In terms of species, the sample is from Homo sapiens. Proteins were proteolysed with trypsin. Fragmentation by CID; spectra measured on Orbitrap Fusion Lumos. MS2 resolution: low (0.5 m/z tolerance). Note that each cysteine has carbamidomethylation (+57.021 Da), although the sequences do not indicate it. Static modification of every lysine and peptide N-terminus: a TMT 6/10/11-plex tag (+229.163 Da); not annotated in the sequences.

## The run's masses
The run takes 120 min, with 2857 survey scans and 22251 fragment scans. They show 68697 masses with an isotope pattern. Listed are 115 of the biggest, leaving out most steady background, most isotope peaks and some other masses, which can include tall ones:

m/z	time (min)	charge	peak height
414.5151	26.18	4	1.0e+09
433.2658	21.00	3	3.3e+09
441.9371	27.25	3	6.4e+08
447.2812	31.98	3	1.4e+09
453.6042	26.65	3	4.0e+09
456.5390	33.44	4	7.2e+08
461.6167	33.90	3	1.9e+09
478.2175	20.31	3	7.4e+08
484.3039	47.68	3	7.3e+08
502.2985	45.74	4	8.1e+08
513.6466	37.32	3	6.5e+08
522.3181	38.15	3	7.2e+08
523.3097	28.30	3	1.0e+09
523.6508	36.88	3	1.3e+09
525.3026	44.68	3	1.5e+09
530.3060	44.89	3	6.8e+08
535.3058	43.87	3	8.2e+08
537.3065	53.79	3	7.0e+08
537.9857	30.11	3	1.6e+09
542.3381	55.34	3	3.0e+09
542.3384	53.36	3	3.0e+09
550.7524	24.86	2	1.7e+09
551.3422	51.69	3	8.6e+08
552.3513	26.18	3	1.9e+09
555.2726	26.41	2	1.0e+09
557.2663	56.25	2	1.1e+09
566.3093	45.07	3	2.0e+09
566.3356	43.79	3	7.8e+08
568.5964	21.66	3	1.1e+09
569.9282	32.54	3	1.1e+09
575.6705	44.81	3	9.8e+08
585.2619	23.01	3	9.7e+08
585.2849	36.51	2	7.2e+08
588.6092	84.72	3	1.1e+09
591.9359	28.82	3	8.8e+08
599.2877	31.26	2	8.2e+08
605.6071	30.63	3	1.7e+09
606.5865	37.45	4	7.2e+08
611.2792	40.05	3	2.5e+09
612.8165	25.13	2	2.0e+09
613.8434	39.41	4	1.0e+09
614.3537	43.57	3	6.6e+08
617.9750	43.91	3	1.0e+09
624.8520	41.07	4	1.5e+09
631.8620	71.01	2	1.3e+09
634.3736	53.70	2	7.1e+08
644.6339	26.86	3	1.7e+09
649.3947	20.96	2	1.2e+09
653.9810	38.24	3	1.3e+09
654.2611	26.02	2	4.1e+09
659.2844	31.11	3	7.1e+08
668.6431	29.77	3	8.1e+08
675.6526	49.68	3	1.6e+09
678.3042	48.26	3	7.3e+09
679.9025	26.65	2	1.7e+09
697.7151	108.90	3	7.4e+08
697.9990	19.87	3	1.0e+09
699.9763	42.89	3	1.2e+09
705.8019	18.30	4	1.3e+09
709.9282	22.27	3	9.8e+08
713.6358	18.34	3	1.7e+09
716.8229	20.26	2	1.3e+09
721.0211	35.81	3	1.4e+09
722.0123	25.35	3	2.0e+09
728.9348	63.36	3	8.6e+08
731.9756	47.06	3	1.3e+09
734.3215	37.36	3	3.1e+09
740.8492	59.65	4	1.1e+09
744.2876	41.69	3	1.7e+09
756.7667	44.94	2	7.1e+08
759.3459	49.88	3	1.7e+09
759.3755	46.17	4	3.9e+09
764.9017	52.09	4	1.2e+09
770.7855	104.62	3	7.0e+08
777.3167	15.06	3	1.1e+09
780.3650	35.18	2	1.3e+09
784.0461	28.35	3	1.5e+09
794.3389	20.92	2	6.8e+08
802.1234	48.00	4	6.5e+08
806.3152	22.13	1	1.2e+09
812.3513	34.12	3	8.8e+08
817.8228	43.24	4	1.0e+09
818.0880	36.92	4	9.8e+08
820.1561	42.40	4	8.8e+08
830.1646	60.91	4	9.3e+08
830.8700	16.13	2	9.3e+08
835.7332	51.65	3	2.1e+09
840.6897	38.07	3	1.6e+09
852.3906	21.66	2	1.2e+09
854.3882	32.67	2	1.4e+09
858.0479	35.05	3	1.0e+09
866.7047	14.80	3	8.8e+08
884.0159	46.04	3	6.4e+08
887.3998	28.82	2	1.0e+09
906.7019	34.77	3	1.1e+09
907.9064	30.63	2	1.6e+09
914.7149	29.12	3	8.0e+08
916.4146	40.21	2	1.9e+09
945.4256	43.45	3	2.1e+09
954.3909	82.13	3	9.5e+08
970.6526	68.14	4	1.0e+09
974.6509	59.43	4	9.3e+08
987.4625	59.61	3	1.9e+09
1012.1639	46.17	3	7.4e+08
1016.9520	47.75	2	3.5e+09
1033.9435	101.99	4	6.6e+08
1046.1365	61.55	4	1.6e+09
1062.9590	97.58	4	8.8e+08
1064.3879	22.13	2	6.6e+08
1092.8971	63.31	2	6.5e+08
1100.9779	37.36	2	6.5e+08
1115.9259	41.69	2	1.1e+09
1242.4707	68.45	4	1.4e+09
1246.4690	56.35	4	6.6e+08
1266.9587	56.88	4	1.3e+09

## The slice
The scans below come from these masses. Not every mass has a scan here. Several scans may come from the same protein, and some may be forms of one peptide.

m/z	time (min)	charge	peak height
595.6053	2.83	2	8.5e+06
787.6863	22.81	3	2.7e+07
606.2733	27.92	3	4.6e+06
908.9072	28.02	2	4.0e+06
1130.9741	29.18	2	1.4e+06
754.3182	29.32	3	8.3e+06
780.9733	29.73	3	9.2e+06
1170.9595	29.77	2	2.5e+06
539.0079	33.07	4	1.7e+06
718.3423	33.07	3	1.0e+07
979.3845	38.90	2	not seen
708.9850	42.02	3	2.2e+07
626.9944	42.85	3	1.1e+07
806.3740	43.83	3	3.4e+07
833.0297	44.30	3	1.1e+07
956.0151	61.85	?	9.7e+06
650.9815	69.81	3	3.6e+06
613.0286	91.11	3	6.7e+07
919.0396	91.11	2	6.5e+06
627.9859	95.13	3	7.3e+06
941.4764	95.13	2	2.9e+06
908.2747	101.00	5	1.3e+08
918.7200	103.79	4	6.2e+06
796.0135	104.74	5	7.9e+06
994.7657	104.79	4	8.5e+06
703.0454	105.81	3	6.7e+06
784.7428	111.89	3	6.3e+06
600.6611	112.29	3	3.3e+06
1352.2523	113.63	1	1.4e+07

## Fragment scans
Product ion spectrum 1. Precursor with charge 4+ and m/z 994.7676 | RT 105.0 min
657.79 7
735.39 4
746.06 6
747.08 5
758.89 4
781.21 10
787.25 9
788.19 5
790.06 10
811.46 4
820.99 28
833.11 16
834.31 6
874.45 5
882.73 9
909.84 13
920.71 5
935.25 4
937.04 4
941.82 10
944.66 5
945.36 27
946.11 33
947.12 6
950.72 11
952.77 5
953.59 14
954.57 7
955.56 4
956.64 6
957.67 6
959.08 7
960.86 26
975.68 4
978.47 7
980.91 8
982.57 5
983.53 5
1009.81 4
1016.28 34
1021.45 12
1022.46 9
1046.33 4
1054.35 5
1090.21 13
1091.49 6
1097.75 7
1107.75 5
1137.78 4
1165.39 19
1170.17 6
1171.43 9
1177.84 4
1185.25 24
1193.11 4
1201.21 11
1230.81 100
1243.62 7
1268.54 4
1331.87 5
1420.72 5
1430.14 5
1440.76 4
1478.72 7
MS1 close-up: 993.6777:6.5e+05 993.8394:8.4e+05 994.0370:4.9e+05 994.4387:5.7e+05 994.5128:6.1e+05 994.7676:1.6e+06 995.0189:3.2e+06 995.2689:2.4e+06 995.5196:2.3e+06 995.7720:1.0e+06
Peak annotations: 787.25 [b5], 788.19 [b5 isotope], 833.11 [y7], 953.59 [y24+++], 1021.45 [b7], 1022.46 [b7 isotope], 1230.81 [b19++]
Peptide call: TVPLFPHPPVPSLSTSESKPPPQPS(ph)PPTS(ph)PVR
Conf.: 70%
Other contenders: TVPLFPHPPVPSLSTSESKPPPQPS(ph)PPT(ph)SPVR - 5%
From: Pleckstrin homology domain-containing family A member 7 (PLEKHA7, Q6IQ23), if the peptide is right

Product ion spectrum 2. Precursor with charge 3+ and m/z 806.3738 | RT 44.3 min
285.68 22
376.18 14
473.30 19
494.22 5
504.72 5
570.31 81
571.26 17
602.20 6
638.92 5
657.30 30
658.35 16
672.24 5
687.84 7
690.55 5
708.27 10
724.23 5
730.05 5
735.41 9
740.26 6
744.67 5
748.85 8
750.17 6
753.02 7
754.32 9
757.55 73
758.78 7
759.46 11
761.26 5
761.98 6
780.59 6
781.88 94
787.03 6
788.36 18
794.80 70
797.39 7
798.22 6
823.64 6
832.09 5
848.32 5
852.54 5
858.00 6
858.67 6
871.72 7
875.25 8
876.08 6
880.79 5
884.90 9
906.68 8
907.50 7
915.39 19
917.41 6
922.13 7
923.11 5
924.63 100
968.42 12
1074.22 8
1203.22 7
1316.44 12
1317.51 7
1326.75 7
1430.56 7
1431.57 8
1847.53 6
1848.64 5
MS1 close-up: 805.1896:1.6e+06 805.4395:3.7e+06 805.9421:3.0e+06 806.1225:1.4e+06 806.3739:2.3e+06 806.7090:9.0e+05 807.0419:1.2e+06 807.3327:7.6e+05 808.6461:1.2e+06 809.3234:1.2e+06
Peak annotations: 285.68 [y3++], 376.18 [y1], 473.30 [y2], 494.22 [y7++], 570.31 [y3], 571.26 [y3 isotope], 602.20 [b9++], 657.30 [y4], 658.35 [y4 isotope], 672.24 [y10++], 754.32 [y5-H2O], 759.46 [b12++], 780.59 [y12++], 871.72 [b14-H2O++], 875.25 [b15-H3PO4++], 880.79 [b14++], 915.39 [b15-H2O++], 924.63 [b15++], 1074.22 [b8], 1316.44 [b10], 1317.51 [b10 isotope], 1430.56 [b11], 1431.57 [b11 isotope], 1847.53 [b15], 1848.64 [b15 isotope]
Peptide call: SASS(ph)DTSEELNSQDSPPK
Conf.: 40%
Other contenders: SAS(ph)SDTSEELNSQDSPPK - 35%; S(ph)ASSDTSEELNSQDSPPK - 5%; SASSDT(ph)SEELNSQDSPPK - 5%
From: Na(+)/H(+) exchange regulatory cofactor NHE-RF1 (NHERF1, O14745)

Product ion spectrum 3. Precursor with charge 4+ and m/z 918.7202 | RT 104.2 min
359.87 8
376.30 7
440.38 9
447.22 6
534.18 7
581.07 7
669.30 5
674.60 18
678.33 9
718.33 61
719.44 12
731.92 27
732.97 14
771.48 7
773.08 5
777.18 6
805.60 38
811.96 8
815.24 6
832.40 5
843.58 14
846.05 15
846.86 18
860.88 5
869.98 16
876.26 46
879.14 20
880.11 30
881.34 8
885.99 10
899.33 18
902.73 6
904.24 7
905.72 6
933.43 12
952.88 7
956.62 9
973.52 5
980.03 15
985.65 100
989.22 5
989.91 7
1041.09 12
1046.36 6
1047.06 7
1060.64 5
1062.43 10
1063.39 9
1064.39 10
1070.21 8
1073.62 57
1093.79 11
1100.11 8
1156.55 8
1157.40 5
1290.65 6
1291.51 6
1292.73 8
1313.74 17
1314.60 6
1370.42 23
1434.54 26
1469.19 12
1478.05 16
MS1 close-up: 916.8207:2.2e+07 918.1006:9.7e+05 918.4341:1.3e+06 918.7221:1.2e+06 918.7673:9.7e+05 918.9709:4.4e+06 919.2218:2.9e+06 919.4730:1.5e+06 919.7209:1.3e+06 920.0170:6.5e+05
Peak annotations: 359.87 [y5++], 376.30 [y1], 447.22 [y2], 534.18 [y3], 678.33 [b11++ or b12-H3PO4++], 718.33 [y5], 719.44 [y5 isotope], 805.60 [y6], 880.11 [y15++], 933.43 [y7], 985.65 [b18++], 1046.36 [y8], 1073.62 [b9-H2O], 1100.11 [b20++], 1156.55 [b21++], 1290.65 [y24-H3PO4++], 1313.74 [b24++], 1370.42 [b25++], 1434.54 [b12-H2O or b26++], 1469.19 [b27-NH3++ or b27-H2O++], 1478.05 [b27++]
Peptide call: HSVTAATPPPS(ph)PTSGESGDLLSNLLQSPSSAK
Conf.: 40%
Other contenders: HSVTAAT(ph)PPPSPTSGESGDLLSNLLQSPSSAK - 35%; HS(ph)VTAATPPPSPTSGESGDLLSNLLQSPSSAK - 10%; HSVT(ph)AATPPPSPTSGESGDLLSNLLQSPSSAK - 5%
From: Exportin-6 (XPO6, Q96QU8)

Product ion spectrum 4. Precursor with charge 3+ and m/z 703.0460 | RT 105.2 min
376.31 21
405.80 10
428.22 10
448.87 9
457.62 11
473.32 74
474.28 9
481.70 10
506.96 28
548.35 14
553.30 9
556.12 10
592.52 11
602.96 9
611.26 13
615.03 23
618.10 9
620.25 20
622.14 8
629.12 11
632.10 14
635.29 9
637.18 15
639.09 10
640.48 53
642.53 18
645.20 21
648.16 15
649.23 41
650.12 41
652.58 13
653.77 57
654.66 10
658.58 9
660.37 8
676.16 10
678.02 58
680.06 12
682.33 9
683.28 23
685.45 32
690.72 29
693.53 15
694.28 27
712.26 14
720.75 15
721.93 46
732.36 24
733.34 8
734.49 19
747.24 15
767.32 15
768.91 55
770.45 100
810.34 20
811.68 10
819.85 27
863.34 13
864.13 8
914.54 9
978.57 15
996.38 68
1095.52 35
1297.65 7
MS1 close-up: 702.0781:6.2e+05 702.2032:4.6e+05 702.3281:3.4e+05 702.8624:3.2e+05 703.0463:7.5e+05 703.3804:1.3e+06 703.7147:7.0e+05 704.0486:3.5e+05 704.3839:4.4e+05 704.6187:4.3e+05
Peak annotations: none
Peptide call: no peptide assigned

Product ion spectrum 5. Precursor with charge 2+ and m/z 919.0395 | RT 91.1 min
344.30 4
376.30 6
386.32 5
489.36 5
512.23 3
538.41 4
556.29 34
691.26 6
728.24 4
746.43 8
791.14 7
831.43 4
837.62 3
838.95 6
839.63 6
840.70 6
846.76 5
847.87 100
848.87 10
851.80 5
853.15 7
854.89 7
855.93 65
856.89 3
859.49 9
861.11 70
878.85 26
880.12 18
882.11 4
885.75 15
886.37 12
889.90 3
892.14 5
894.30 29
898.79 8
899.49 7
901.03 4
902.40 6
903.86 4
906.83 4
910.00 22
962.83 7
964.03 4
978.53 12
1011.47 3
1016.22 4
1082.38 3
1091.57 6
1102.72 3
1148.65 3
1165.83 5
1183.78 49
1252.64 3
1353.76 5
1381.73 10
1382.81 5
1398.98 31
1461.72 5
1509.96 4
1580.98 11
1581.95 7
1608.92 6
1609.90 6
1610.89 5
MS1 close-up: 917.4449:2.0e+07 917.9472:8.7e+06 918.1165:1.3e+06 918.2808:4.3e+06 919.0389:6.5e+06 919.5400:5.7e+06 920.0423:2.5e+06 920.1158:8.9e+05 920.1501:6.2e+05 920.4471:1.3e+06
Peak annotations: 376.30 [y1], 386.32 [b1], 489.36 [y2], 556.29 [b3-H3PO4], 746.43 [y5], 859.49 [y6], 910.00 [precursor-H2O++], 978.53 [b6], 1091.57 [b7], 1148.65 [b8], 1165.83 [y9-H2O], 1183.78 [y9], 1252.64 [y10-H3PO4], 1353.76 [y11-H3PO4], 1461.72 [b11]
Peptide call: RTS(ph)PQVLGSILK
Conf.: 98%
From: FMR1-interacting protein NUFIP2 (NUFIP2, Q7Z417)

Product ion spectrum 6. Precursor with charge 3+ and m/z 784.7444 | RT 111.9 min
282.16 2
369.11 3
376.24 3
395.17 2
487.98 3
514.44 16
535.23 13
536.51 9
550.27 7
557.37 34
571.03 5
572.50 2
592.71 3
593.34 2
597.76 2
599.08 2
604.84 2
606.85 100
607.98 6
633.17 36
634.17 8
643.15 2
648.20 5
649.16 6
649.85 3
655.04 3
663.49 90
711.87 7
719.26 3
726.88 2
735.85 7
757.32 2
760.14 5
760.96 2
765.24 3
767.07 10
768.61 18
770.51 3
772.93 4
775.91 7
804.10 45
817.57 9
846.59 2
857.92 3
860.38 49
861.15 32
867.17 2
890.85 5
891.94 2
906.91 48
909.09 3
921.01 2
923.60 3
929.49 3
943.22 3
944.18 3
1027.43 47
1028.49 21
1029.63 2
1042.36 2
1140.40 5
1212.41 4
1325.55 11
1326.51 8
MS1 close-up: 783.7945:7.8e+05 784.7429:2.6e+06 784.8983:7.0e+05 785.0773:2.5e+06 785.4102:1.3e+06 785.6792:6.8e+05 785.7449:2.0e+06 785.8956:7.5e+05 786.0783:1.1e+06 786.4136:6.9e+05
Peak annotations: 369.11 [y3], 514.44 [y9++], 535.23 [y5-H3PO4], 557.37 [b8++], 606.85 [b9++], 633.17 [y5], 634.17 [y5 isotope], 648.20 [y6-H3PO4], 663.49 [b10++], 711.87 [b11++], 719.26 [y7-H3PO4], 768.61 [b12++], 804.10 [b13++], 860.38 [b14++], 929.49 [y9-H3PO4], 1027.43 [y9], 1028.49 [y9 isotope], 1140.40 [y10], 1212.41 [b9], 1325.55 [b10], 1326.51 [b10 isotope]
Peptide call: HAALCAMEVLPLALPS(ph)PPR
Conf.: 99%
From: ATPase family AAA domain-containing protein 2B (ATAD2B, Q9ULI0)

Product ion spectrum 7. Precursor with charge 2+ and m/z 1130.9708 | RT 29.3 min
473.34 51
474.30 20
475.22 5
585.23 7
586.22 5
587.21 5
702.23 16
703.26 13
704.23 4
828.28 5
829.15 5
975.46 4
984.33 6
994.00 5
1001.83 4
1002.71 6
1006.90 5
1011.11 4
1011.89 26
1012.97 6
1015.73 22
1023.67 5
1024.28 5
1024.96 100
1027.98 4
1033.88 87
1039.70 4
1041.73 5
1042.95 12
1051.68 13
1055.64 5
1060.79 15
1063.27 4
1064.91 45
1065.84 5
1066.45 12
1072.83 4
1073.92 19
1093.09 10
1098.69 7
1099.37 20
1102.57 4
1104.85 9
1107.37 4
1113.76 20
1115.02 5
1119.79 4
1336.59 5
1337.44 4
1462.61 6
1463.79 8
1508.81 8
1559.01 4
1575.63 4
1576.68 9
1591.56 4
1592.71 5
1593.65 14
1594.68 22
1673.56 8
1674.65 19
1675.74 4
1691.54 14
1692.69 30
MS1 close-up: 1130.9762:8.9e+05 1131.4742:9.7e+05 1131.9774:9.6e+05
Peak annotations: 473.34 [y2 or b3], 702.23 [b5], 828.28 [b7-H2O], 975.46 [y6], 1102.57 [b10-NH3], 1576.68 [y13-H3PO4], 1674.65 [y13], 1675.74 [y13 isotope]
Peptide call: GADNDGSGSES(ph)GYTT(ph)PK
Conf.: 30%
Other contenders: GADNDGSGS(ph)ESGYTT(ph)PK - 20%; GADNDGS(ph)GSESGYTT(ph)PK - 15%; GADNDGSGSESGYT(ph)T(ph)PK - 5%
From: FMR1-interacting protein NUFIP2 (NUFIP2, Q7Z417), if the peptide is right

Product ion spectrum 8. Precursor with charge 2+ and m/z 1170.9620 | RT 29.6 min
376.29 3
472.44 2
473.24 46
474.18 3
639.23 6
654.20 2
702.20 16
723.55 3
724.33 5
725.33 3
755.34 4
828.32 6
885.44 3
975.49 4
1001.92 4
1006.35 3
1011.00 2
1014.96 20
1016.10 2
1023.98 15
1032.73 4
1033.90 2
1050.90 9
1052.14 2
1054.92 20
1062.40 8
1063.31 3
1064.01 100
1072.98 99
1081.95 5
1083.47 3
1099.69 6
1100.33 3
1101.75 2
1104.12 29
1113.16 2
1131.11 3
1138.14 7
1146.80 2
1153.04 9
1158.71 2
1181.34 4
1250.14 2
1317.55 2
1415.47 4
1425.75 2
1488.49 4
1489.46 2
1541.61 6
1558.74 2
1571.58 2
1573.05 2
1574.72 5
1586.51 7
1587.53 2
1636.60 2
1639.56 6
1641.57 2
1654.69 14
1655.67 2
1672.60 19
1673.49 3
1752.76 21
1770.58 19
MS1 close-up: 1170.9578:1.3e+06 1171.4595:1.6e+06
Peak annotations: 376.29 [y1], 473.24 [y2 or b3], 654.20 [y3], 702.20 [b5], 755.34 [y4], 828.32 [b7-H3PO4], 885.44 [b8-H3PO4], 975.49 [y6], 1062.40 [y7], 1063.31 [y7 isotope], 1181.34 [b10-H3PO4], 1317.55 [y10-H3PO4], 1415.47 [y10], 1488.49 [b13-H3PO4], 1489.46 [b13-H3PO4 isotope], 1541.61 [y12-H3PO4], 1586.51 [b13], 1587.53 [b13 isotope], 1639.56 [y12], 1770.58 [b15-H3PO4 or y14-H3PO4]
Peptide call: GADNDGS(ph)GS(ph)ESGYTT(ph)PK
Conf.: 80%
From: FMR1-interacting protein NUFIP2 (NUFIP2, Q7Z417), if the peptide is right

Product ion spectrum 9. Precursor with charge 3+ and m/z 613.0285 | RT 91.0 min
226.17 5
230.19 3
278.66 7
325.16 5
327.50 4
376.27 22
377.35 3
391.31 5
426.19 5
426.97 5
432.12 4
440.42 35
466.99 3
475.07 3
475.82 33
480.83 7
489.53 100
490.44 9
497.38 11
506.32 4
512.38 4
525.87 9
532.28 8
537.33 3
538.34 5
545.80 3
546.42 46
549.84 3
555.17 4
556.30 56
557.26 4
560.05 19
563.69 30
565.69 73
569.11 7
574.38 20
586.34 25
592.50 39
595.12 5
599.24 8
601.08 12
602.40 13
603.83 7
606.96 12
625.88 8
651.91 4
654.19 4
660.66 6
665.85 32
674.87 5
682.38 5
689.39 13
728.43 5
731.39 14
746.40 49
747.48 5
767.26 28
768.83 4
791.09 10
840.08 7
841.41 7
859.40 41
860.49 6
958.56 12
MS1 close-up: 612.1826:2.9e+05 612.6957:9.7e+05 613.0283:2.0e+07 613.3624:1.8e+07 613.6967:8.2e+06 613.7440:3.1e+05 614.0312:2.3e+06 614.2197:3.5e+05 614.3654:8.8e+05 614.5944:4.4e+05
Peak annotations: 278.66 [b3-H3PO4++], 376.27 [y1 or b4++], 391.31 [b5-H3PO4++], 440.42 [b5++], 489.53 [b6++], 497.38 [b7-H3PO4++], 525.87 [b8-H3PO4++], 546.42 [b7++], 556.30 [b3-H3PO4], 557.26 [b3-H3PO4 isotope], 565.69 [b8-H2O++], 592.50 [y9++], 602.40 [y3], 606.96 [precursor-H2O+++], 625.88 [b10-H3PO4++], 654.19 [b3], 665.85 [b10-H2O++], 674.87 [b10++], 682.38 [b11-H3PO4++], 689.39 [y4], 728.43 [y5-H2O], 731.39 [b11++], 746.40 [y5], 747.48 [y5 isotope], 859.40 [y6], 860.49 [y6 isotope], 958.56 [y7]
Peptide call: RTS(ph)PQVLGSILK
Conf.: 80%
Other contenders: RT(ph)SPQVLGSILK - 15%
From: FMR1-interacting protein NUFIP2 (NUFIP2, Q7Z417)

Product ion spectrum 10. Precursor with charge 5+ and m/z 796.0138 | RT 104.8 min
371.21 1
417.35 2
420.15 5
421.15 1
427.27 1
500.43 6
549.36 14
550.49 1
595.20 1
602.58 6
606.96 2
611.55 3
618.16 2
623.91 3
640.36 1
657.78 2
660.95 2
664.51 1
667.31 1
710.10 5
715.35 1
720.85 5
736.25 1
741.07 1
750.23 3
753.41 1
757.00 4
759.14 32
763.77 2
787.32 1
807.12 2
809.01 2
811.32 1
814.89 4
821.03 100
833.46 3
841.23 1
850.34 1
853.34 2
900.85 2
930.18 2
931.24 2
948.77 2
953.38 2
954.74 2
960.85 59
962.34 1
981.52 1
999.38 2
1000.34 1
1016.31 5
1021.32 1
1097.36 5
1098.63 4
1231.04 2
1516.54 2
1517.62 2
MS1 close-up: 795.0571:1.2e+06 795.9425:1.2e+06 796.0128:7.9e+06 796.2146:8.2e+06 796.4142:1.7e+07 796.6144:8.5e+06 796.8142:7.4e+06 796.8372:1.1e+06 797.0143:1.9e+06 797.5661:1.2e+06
Peak annotations: 417.35 [y7++], 500.43 [y9-H3PO4++], 549.36 [y9++], 657.78 [b10++], 759.14 [y13++], 821.03 [b19+++], 833.46 [y7], 900.85 [b15++], 960.85 [b23+++], 999.38 [y9-H3PO4], 1097.36 [y9]
Peptide call: TVPLFPHPPVPSLSTSESKPPPQPS(ph)PPTS(ph)PVR
Conf.: 80%
Other contenders: TVPLFPHPPVPSLSTSESKPPPQPS(ph)PPT(ph)SPVR - 10%
From: Pleckstrin homology domain-containing family A member 7 (PLEKHA7, Q6IQ23)

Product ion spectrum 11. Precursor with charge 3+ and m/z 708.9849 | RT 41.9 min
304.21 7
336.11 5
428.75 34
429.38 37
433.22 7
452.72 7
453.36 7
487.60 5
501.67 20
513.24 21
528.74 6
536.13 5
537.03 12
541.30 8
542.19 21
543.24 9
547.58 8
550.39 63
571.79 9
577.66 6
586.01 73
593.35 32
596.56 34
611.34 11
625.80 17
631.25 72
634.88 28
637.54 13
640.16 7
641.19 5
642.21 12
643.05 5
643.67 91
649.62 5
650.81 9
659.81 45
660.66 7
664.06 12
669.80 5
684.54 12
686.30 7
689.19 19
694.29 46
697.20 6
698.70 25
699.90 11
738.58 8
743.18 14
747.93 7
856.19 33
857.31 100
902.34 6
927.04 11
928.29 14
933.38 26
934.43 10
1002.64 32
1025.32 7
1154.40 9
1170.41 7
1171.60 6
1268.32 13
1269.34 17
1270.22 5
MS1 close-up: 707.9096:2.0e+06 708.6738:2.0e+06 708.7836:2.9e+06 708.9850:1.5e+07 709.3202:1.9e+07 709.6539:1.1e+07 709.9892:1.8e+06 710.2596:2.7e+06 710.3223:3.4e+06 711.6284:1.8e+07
Peak annotations: 304.21 [y2], 429.38 [y7++], 433.22 [y3], 513.24 [y9++], 542.19 [b3-H3PO4], 543.24 [b3-H3PO4 isotope], 547.58 [y10-H3PO4++], 550.39 [b8-H3PO4++], 586.01 [b9-H3PO4++], 596.56 [y10++], 625.80 [b9-H2O++], 631.25 [y5], 634.88 [b9++], 640.16 [b3], 698.70 [b11-H3PO4++], 743.18 [y13++ or y6-NH3], 857.31 [y7], 902.34 [b14-H2O++], 927.04 [b15-H3PO4++], 928.29 [y8], 933.38 [b6], 934.43 [b6 isotope], 1025.32 [y9], 1170.41 [b9-H3PO4], 1171.60 [b9-H3PO4 isotope], 1268.32 [b9]
Peptide call: T(ph)QTPPVS(ph)PAPQ(deam)PTEER
Conf.: 70%
From: Src substrate cortactin (CTTN, Q14247), if the peptide is right

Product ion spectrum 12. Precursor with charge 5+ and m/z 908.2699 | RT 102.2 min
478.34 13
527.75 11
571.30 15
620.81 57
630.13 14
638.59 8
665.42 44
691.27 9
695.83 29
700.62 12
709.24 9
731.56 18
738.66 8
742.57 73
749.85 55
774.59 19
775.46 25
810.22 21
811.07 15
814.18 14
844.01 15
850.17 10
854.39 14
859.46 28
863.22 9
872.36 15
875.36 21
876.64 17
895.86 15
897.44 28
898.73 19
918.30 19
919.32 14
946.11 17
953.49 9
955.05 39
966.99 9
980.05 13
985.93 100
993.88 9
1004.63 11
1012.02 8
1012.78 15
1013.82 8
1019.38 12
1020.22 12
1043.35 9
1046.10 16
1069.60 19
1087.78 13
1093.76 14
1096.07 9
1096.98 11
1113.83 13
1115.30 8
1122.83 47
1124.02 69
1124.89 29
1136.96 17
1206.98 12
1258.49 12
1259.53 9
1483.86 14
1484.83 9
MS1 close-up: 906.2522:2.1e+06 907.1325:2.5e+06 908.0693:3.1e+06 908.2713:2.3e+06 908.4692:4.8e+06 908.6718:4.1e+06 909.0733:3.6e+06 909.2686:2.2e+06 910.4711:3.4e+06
Peak annotations: none
Peptide call: none found

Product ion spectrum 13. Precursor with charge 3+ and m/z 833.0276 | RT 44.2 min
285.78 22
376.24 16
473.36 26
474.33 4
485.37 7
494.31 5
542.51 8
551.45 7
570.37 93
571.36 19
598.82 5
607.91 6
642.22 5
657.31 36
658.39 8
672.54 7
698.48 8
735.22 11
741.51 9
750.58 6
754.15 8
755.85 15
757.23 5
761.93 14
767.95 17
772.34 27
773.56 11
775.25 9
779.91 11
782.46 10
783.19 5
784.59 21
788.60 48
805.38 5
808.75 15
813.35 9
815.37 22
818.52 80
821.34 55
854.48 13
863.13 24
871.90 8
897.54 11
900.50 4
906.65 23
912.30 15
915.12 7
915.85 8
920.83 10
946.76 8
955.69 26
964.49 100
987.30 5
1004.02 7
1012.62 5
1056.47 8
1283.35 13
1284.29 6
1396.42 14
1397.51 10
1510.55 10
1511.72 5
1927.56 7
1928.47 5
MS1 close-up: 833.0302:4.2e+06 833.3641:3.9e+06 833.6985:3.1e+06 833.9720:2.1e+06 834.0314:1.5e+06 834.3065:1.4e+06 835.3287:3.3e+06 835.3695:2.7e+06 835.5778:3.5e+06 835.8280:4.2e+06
Peak annotations: 285.78 [y3++], 376.24 [y1], 473.36 [y2], 474.33 [y2 isotope], 494.31 [y7++], 551.45 [y8++], 570.37 [y3], 571.36 [y3 isotope], 598.82 [y9-H2O++], 607.91 [y9++], 642.22 [b4], 657.31 [y4], 658.39 [y4 isotope], 672.54 [y10++], 750.58 [b12-H3PO4++], 755.85 [b11++], 757.23 [b5], 772.34 [y5], 854.48 [b13-H2O++], 863.13 [b13++], 871.90 [b14-H3PO4++], 900.50 [y6], 912.30 [b14-H2O++ or b14-NH3++], 915.85 [b15-H3PO4++], 920.83 [b14++], 964.49 [b15++], 1004.02 [b16-H2O++], 1056.47 [b8-H3PO4], 1283.35 [b9], 1284.29 [b9 isotope], 1396.42 [b10], 1397.51 [b10 isotope], 1510.55 [b11], 1511.72 [b11 isotope], 1927.56 [b15], 1928.47 [b15 isotope]
Peptide call: SAS(ph)SDTS(ph)EELNSQDSPPK
Conf.: 20%
Other contenders: SAS(ph)S(ph)DTSEELNSQDSPPK - 15%; SAS(ph)SDT(ph)SEELNSQDSPPK - 15%; SASS(ph)DTS(ph)EELNSQDSPPK - 15%
From: Na(+)/H(+) exchange regulatory cofactor NHE-RF1 (NHERF1, O14745), if the peptide is right

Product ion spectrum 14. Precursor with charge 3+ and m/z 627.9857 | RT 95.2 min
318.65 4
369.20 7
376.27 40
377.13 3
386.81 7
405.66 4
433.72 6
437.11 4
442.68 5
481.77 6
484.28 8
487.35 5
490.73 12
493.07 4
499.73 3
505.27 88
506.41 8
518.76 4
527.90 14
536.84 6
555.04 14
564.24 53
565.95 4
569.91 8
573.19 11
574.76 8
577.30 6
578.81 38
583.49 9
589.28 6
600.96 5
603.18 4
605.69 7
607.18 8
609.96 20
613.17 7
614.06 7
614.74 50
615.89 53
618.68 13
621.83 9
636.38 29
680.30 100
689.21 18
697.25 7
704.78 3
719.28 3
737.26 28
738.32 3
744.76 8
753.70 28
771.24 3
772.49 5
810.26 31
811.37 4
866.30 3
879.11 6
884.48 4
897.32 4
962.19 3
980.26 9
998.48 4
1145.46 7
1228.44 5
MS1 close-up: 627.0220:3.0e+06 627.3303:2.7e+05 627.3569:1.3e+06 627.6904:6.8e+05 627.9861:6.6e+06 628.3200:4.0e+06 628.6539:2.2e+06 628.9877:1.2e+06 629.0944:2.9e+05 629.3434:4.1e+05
Peak annotations: 318.65 [y3++], 369.20 [y4++], 376.27 [y1], 377.13 [y1 isotope], 484.28 [y6-H2O++], 487.35 [y2-H2O], 490.73 [b7-H2O++], 499.73 [b7++], 505.27 [y2], 506.41 [y2 isotope], 527.90 [y7-H2O++], 536.84 [y7++], 564.24 [b8-H2O++], 573.19 [b8++], 574.76 [b9-H3PO4++], 613.17 [b4-H3PO4], 614.74 [b9-H2O++], 636.38 [y3], 680.30 [b10-H2O++], 689.21 [b10++], 704.78 [b11-H3PO4++], 719.28 [y4-H2O], 737.26 [y4], 738.32 [y4 isotope], 753.70 [b11++], 810.26 [b5], 811.37 [b5 isotope], 884.48 [y5], 897.32 [b6], 998.48 [b7], 1145.46 [b8]
Peptide call: SNS(ph)LVSTFTMEK
Conf.: 85%
Other contenders: S(ph)NSLVSTFTMEK - 10%
From: Pleckstrin homology domain-containing family A member 1 (PLEKHA1, Q9HB21)

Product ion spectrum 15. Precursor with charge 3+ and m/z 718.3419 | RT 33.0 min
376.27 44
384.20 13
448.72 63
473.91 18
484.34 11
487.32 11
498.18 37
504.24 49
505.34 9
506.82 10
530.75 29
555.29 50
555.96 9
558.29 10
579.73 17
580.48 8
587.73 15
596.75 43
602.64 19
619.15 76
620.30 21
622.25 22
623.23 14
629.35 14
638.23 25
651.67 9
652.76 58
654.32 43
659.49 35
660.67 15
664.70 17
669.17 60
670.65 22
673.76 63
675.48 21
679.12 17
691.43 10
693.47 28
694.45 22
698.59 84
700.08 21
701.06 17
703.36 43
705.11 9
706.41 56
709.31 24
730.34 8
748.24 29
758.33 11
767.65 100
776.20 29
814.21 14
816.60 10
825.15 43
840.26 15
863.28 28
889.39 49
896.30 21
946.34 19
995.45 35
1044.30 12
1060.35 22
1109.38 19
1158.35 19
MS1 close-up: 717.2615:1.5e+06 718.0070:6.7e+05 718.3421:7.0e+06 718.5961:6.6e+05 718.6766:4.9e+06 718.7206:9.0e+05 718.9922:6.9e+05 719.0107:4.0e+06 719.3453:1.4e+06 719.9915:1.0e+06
Peak annotations: 376.27 [y1], 384.20 [b5++], 448.72 [b6++], 498.18 [b7++], 504.24 [y2], 505.34 [y2 isotope], 530.75 [y7-H3PO4++], 555.29 [b8++], 579.73 [y7++], 596.75 [b9-H3PO4++], 619.15 [y3], 620.30 [y3 isotope], 629.35 [y8++], 638.23 [b4], 654.32 [b10-H3PO4++], 703.36 [b10++], 709.31 [y10-H3PO4++], 730.34 [y4-H2O], 748.24 [y4], 758.33 [y10++], 767.65 [b11++], 776.20 [b12-H3PO4++], 825.15 [b12++], 840.26 [b13-H3PO4++], 863.28 [y5], 889.39 [b13++], 896.30 [b6], 946.34 [y6-H3PO4], 995.45 [b7], 1044.30 [y6], 1109.38 [b8], 1158.35 [y7]
Peptide call: AHTVEEVNT(ph)DEDQK
Conf.: 99%
From: TIMELESS-interacting protein (TIPIN, Q9BVW5)

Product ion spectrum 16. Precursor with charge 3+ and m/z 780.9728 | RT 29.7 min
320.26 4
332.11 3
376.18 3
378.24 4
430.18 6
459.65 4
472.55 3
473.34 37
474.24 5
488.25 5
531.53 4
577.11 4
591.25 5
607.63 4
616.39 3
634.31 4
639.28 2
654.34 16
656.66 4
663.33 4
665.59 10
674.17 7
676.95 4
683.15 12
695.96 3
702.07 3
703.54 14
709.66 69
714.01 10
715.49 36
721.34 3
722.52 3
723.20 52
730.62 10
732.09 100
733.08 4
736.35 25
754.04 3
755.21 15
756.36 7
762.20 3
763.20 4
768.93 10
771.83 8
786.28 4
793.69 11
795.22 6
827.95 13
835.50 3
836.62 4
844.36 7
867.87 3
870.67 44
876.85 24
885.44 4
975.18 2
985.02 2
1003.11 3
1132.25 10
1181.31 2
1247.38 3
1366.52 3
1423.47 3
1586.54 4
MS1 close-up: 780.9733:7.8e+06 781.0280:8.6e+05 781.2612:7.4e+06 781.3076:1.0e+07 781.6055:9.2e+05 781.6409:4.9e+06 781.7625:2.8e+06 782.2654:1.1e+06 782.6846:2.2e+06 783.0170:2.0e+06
Peak annotations: 376.18 [y1], 378.24 [y4++], 473.34 [y2], 474.24 [y2 isotope], 488.25 [y6++], 591.25 [b10-H3PO4++], 654.34 [y3], 663.33 [b12-H3PO4++], 703.54 [b12-H2O++], 755.21 [y4], 756.36 [y4 isotope], 793.69 [b13++], 795.22 [b14-H3PO4++], 844.36 [b14++], 885.44 [b8-H3PO4], 1132.25 [b9-H2O], 1181.31 [b10-H3PO4], 1366.52 [b11], 1423.47 [b12], 1586.54 [b13]
Peptide call: GADNDGS(ph)GS(ph)ESGYTT(ph)PK
Conf.: 80%
From: FMR1-interacting protein NUFIP2 (NUFIP2, Q7Z417), if the peptide is right

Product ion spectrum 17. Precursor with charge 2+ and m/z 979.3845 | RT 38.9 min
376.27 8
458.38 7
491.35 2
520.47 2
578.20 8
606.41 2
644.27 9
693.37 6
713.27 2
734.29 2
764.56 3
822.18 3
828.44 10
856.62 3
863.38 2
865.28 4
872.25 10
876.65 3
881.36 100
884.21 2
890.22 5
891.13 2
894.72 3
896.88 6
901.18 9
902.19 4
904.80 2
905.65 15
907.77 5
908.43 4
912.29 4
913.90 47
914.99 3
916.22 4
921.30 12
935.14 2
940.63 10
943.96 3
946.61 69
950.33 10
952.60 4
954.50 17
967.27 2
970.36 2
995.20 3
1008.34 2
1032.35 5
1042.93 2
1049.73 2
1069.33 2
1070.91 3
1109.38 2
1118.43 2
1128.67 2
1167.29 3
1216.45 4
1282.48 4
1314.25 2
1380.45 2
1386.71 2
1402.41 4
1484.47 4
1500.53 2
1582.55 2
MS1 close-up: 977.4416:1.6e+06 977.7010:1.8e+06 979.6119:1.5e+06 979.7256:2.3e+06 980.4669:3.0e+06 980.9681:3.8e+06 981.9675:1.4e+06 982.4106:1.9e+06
Peak annotations: 376.27 [y1], 458.38 [b2], 491.35 [y2], 578.20 [y3], 644.27 [b4], 693.37 [y4], 713.27 [b5-H3PO4], 828.44 [b6-H3PO4], 865.28 [y6], 908.43 [b6-H2O], 1032.35 [y7], 1167.29 [b9-H3PO4], 1216.45 [y9-H3PO4], 1282.48 [b10-H3PO4], 1380.45 [b10], 1402.41 [y11-H3PO4], 1484.47 [b12-H3PO4], 1582.55 [b12]
Peptide call: LDADS(ph)DS(ph)GDDSDK
Conf.: 99%
From: Isoform 3 of Kinesin-like protein KIF1B (KIF1B, O60333-3)

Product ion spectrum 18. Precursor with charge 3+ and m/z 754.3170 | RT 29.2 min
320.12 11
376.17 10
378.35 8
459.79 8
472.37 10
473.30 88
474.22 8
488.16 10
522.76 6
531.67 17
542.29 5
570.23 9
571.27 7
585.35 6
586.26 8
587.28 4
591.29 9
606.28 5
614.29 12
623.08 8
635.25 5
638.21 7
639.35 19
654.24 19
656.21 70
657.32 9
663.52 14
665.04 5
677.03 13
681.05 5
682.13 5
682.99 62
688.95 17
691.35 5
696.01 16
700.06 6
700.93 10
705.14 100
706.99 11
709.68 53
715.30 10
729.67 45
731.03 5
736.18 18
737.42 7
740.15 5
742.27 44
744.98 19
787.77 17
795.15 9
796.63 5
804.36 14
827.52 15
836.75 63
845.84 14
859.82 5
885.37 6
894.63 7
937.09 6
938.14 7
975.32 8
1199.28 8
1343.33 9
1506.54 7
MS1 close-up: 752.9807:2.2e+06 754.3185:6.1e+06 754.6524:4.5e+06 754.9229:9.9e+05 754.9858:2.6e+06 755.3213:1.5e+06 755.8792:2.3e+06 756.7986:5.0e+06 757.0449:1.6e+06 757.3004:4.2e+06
Peak annotations: 376.17 [y1], 378.35 [y4++], 459.79 [y5++], 473.30 [y2 or b3], 488.16 [y6++], 531.67 [y7++], 570.23 [b4-NH3], 591.29 [b10-H2O++ or y9-H3PO4++], 654.24 [y3], 663.52 [b12-H2O++], 705.14 [b13-H3PO4++], 742.27 [b6-NH3], 744.98 [b13-H2O++], 804.36 [b14++], 845.84 [b15-H3PO4++ or y14-H3PO4++], 885.37 [b8-H3PO4], 975.32 [y6], 1199.28 [b10], 1343.33 [b12], 1506.54 [b13]
Peptide call: GADNDGS(ph)GSESGYTT(ph)PK
Conf.: 70%
Other contenders: GADNDGSGS(ph)ESGYTT(ph)PK - 20%; GADNDGSGSES(ph)GYTT(ph)PK - 5%
From: FMR1-interacting protein NUFIP2 (NUFIP2, Q7Z417)

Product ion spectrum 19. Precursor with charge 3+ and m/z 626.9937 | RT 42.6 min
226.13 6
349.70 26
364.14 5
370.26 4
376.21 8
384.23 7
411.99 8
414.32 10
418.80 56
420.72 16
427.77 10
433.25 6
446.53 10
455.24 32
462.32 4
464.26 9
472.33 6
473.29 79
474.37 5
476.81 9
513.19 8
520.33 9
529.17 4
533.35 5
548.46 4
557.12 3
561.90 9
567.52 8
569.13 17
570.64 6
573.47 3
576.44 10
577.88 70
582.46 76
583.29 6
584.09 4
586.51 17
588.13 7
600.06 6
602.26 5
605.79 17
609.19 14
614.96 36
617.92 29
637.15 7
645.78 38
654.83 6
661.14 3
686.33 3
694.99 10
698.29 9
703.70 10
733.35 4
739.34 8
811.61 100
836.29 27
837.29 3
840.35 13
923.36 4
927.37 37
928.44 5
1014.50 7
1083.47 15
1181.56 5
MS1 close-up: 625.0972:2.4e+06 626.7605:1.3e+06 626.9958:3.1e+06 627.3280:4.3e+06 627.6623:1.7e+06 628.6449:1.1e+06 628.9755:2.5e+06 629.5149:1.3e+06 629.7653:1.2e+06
Peak annotations: 349.70 [y4++], 376.21 [y1], 384.23 [y5-H3PO4++], 414.32 [b2], 420.72 [b6++], 427.77 [y6-H3PO4++], 433.25 [y5++], 455.24 [y2-H2O or b7-H2O++], 464.26 [b7++], 473.29 [y2], 474.37 [y2 isotope], 476.81 [y6++], 520.33 [y7++], 561.90 [y8-H2O++], 570.64 [y8++], 582.46 [b9-H2O++], 654.83 [b11-H3PO4++], 694.99 [b11-H2O++], 698.29 [y4], 703.70 [b11++ or b12-H3PO4++], 733.35 [y11++], 739.34 [b5], 840.35 [b6], 927.37 [b7], 928.44 [b7 isotope], 1014.50 [b8], 1083.47 [b9-H3PO4], 1181.56 [b9]
Peptide call: ALPNNTSSS(ph)PQPK
Conf.: 99%
From: Cellular tumor antigen p53 (TP53, P04637)

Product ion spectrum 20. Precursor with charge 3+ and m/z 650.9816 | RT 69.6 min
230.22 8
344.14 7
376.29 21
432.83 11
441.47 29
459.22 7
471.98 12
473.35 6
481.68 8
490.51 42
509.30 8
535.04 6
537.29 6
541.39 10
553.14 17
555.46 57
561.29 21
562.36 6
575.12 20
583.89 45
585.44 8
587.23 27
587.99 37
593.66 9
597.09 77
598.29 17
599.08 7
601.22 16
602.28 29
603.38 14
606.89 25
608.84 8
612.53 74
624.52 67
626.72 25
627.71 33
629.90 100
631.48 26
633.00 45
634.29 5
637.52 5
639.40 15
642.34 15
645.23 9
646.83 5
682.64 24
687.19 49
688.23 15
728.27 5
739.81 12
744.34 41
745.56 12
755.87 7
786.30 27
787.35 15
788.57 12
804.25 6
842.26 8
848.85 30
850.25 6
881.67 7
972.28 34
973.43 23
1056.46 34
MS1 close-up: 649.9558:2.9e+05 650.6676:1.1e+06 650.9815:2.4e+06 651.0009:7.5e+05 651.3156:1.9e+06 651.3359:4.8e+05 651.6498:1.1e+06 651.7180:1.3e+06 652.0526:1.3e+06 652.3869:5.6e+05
Peak annotations: 344.14 [b1], 376.29 [y1], 473.35 [y2-NH3], 490.51 [y6++ or y2], 555.46 [b7++], 561.29 [y3], 562.36 [y3 isotope], 612.53 [b8++], 633.00 [y8++], 645.23 [precursor-H2O+++], 646.83 [b9-H3PO4++], 682.64 [b10-H3PO4++], 687.19 [b4], 688.23 [b4 isotope], 728.27 [y4], 744.34 [y5-H3PO4], 786.30 [b5], 787.35 [b5 isotope], 804.25 [y11++], 842.26 [y5], 972.28 [b6], 973.43 [b6 isotope]
Peptide call: NPMDVWHNS(ph)ANK
Conf.: 99%
From: ATPase family AAA domain-containing protein 2B (ATAD2B, Q9ULI0)

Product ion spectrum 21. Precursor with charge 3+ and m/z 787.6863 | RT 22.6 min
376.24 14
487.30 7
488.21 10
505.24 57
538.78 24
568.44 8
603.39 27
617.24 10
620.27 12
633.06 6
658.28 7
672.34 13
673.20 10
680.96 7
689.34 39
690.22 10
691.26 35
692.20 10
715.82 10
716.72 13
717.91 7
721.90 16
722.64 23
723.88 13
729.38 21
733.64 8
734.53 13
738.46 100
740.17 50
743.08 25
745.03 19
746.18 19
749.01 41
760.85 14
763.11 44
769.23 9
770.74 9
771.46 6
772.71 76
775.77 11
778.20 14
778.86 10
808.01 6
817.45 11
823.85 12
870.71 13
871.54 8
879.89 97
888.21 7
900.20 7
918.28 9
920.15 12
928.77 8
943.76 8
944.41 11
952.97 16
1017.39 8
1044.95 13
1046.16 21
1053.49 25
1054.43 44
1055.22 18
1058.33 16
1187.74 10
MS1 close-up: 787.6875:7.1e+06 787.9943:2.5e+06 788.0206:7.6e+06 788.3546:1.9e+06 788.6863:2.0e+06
Peak annotations: 376.24 [y1], 487.30 [y2-H2O], 488.21 [b2], 505.24 [y2], 538.78 [y7++], 603.39 [y8++], 617.24 [b3], 620.27 [y3], 672.34 [b10-H3PO4++], 691.26 [y4], 692.20 [y4 isotope], 722.64 [y10++], 729.38 [b11-H3PO4++], 746.18 [b4], 772.71 [y11++], 778.20 [b11++], 817.45 [b5], 823.85 [y13-H3PO4++], 879.89 [b14-H3PO4++], 888.21 [y14-H3PO4++], 900.20 [b6-H2O], 918.28 [b6], 944.41 [b15-H3PO4++], 952.97 [y15-H3PO4++], 1058.33 [b8-H3PO4 or y7-H2O]
Peptide call: EEEEATAS(ph)ERNDADEK
Conf.: 95%
From: G patch domain-containing protein 4 (GPATCH4, Q5T3I0)

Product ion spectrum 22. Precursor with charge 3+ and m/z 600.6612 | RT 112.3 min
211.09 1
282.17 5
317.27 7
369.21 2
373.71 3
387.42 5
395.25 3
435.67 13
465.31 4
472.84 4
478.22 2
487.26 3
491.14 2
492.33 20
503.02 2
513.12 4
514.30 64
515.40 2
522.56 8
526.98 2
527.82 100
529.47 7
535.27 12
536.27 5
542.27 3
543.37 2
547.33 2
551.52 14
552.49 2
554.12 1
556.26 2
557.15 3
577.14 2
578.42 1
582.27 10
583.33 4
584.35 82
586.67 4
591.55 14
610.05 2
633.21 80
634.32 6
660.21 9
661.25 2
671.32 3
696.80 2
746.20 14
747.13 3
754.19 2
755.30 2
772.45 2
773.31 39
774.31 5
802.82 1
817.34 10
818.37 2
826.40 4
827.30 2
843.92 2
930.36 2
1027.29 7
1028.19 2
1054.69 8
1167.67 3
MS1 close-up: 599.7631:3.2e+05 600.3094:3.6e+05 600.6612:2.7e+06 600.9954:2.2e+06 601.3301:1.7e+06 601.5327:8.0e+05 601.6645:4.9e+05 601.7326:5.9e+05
Relative to scan 6, this peptide measures about 552.25 Da lighter. Shared peaks include scan 6's y3, y5, y9 and y9++. Shifted by that mass, divided by the ion's charge: scan 6's b9 to 660.21 (b4 here), b10 to 773.31 (b5 here), b11++ to 435.67 (b6++ here), b12++ to 492.33 (b7++ here), b13++ to 527.82 (b8++ here).
Peak annotations: 317.27 [y5++], 369.21 [y3], 373.71 [y6++], 435.67 [b6++], 465.31 [y9-H3PO4++], 492.33 [b7++], 514.30 [y9++], 527.82 [b8++], 535.27 [y5-H3PO4], 584.35 [b9++], 633.21 [y5], 634.32 [y5 isotope], 660.21 [b4], 661.25 [b4 isotope], 746.20 [y6], 747.13 [y6 isotope], 773.31 [b5], 774.31 [b5 isotope], 817.34 [y7], 818.37 [y7 isotope], 930.36 [y8], 1027.29 [y9], 1028.19 [y9 isotope], 1054.69 [b8], 1167.67 [b9]
Peptide call: AMEVLPLALPS(ph)PPR
Conf.: 99%
From: ATPase family AAA domain-containing protein 2B (ATAD2B, Q9ULI0)

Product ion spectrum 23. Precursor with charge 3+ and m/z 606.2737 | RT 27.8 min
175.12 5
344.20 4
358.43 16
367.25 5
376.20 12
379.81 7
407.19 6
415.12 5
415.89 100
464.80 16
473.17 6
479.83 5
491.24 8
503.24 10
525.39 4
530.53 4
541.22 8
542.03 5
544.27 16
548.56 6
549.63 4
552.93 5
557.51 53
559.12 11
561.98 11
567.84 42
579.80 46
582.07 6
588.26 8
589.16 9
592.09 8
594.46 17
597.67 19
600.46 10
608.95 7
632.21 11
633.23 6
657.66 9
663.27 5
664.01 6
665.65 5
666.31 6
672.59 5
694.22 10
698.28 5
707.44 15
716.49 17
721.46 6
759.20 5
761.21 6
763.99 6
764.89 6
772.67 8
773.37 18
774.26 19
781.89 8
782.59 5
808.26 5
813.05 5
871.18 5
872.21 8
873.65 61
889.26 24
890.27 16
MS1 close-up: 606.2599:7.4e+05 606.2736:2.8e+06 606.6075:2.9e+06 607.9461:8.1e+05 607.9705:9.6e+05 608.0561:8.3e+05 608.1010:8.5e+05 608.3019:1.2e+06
Peak annotations: 175.12 [y1], 358.43 [b4-H3PO4++], 415.89 [b5-H3PO4++], 464.80 [b5++], 479.83 [b6-H3PO4++], 503.24 [y4], 544.27 [b7-H3PO4++], 600.46 [precursor-H2O+++], 608.95 [b8-H3PO4++], 632.21 [y5], 633.23 [y5 isotope], 657.66 [b8++], 665.65 [b9-H3PO4++], 716.49 [b10-H3PO4++], 761.21 [y6], 889.26 [y7], 890.27 [y7 isotope]
Peptide call: S(ph)RMEDQEENTLR
Conf.: 99%
From: ATPase family AAA domain-containing protein 2B (ATAD2B, Q9ULI0)

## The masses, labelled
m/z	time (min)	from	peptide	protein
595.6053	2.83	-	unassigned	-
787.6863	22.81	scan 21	EEEEATAS(ph)ERNDADEK	GPATCH4
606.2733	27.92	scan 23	S(ph)RMEDQEENTLR	ATAD2B
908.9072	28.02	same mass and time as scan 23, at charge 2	S(ph)RMEDQEENTLR	ATAD2B
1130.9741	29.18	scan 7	GADNDGSGSES(ph)GYTT(ph)PK (only a guess)	NUFIP2, if the peptide is right
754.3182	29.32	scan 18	GADNDGS(ph)GSESGYTT(ph)PK (site uncertain)	NUFIP2
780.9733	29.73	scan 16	GADNDGS(ph)GS(ph)ESGYTT(ph)PK (uncertain)	NUFIP2, if the peptide is right
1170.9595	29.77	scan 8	GADNDGS(ph)GS(ph)ESGYTT(ph)PK (uncertain)	NUFIP2, if the peptide is right
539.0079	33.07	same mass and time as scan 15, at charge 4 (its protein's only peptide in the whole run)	AHTVEEVNT(ph)DEDQK	TIPIN (rests on one peptide)
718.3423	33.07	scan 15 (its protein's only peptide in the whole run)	AHTVEEVNT(ph)DEDQK	TIPIN (rests on one peptide)
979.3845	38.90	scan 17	LDADS(ph)DS(ph)GDDSDK	KIF1B
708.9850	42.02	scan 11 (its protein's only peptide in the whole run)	T(ph)QTPPVS(ph)PAPQ(deam)PTEER (uncertain)	CTTN, if the peptide is right (rests on one peptide)
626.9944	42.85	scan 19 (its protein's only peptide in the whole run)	ALPNNTSSS(ph)PQPK	TP53 (rests on one peptide)
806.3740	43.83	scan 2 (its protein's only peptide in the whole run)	SASS(ph)DTSEELNSQDSPPK (site uncertain)	NHERF1 (rests on one peptide)
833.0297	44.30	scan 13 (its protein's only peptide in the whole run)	SAS(ph)SDTS(ph)EELNSQDSPPK (only a guess)	NHERF1, if the peptide is right (rests on one peptide)
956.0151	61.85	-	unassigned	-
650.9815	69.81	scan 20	NPMDVWHNS(ph)ANK	ATAD2B
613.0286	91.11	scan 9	RTS(ph)PQVLGSILK (site uncertain)	NUFIP2
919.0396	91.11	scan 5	RTS(ph)PQVLGSILK	NUFIP2
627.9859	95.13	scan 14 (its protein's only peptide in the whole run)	SNS(ph)LVSTFTMEK (site uncertain)	PLEKHA1 (rests on one peptide)
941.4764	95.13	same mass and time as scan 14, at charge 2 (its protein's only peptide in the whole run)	SNS(ph)LVSTFTMEK (site uncertain)	PLEKHA1 (rests on one peptide)
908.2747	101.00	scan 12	unassigned	-
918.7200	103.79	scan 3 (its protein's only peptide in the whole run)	HSVTAATPPPS(ph)PTSGESGDLLSNLLQSPSSAK (site uncertain)	XPO6 (rests on one peptide)
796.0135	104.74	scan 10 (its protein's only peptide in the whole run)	TVPLFPHPPVPSLSTSESKPPPQPS(ph)PPTS(ph)PVR (site uncertain)	PLEKHA7 (rests on one peptide)
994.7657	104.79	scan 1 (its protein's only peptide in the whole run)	TVPLFPHPPVPSLSTSESKPPPQPS(ph)PPTS(ph)PVR (uncertain)	PLEKHA7, if the peptide is right (rests on one peptide)
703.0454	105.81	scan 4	unassigned	-
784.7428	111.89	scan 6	HAALCAMEVLPLALPS(ph)PPR	ATAD2B
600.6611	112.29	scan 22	AMEVLPLALPS(ph)PPR	ATAD2B
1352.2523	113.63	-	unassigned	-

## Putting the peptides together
- Scans 5, 9 and 18: 2 peptides of FMR1-interacting protein NUFIP2 (NUFIP2, Q7Z417). These scans cover residues 206-222 and 570-581 of its 695 residues. Scans 7, 8 and 16 may belong here too.
- Scans 6, 20, 22 and 23: 4 peptides of ATPase family AAA domain-containing protein 2B (ATAD2B, Q9ULI0). These scans cover residues 924-942, 950-961 and 1118-1129 of its 1458 residues.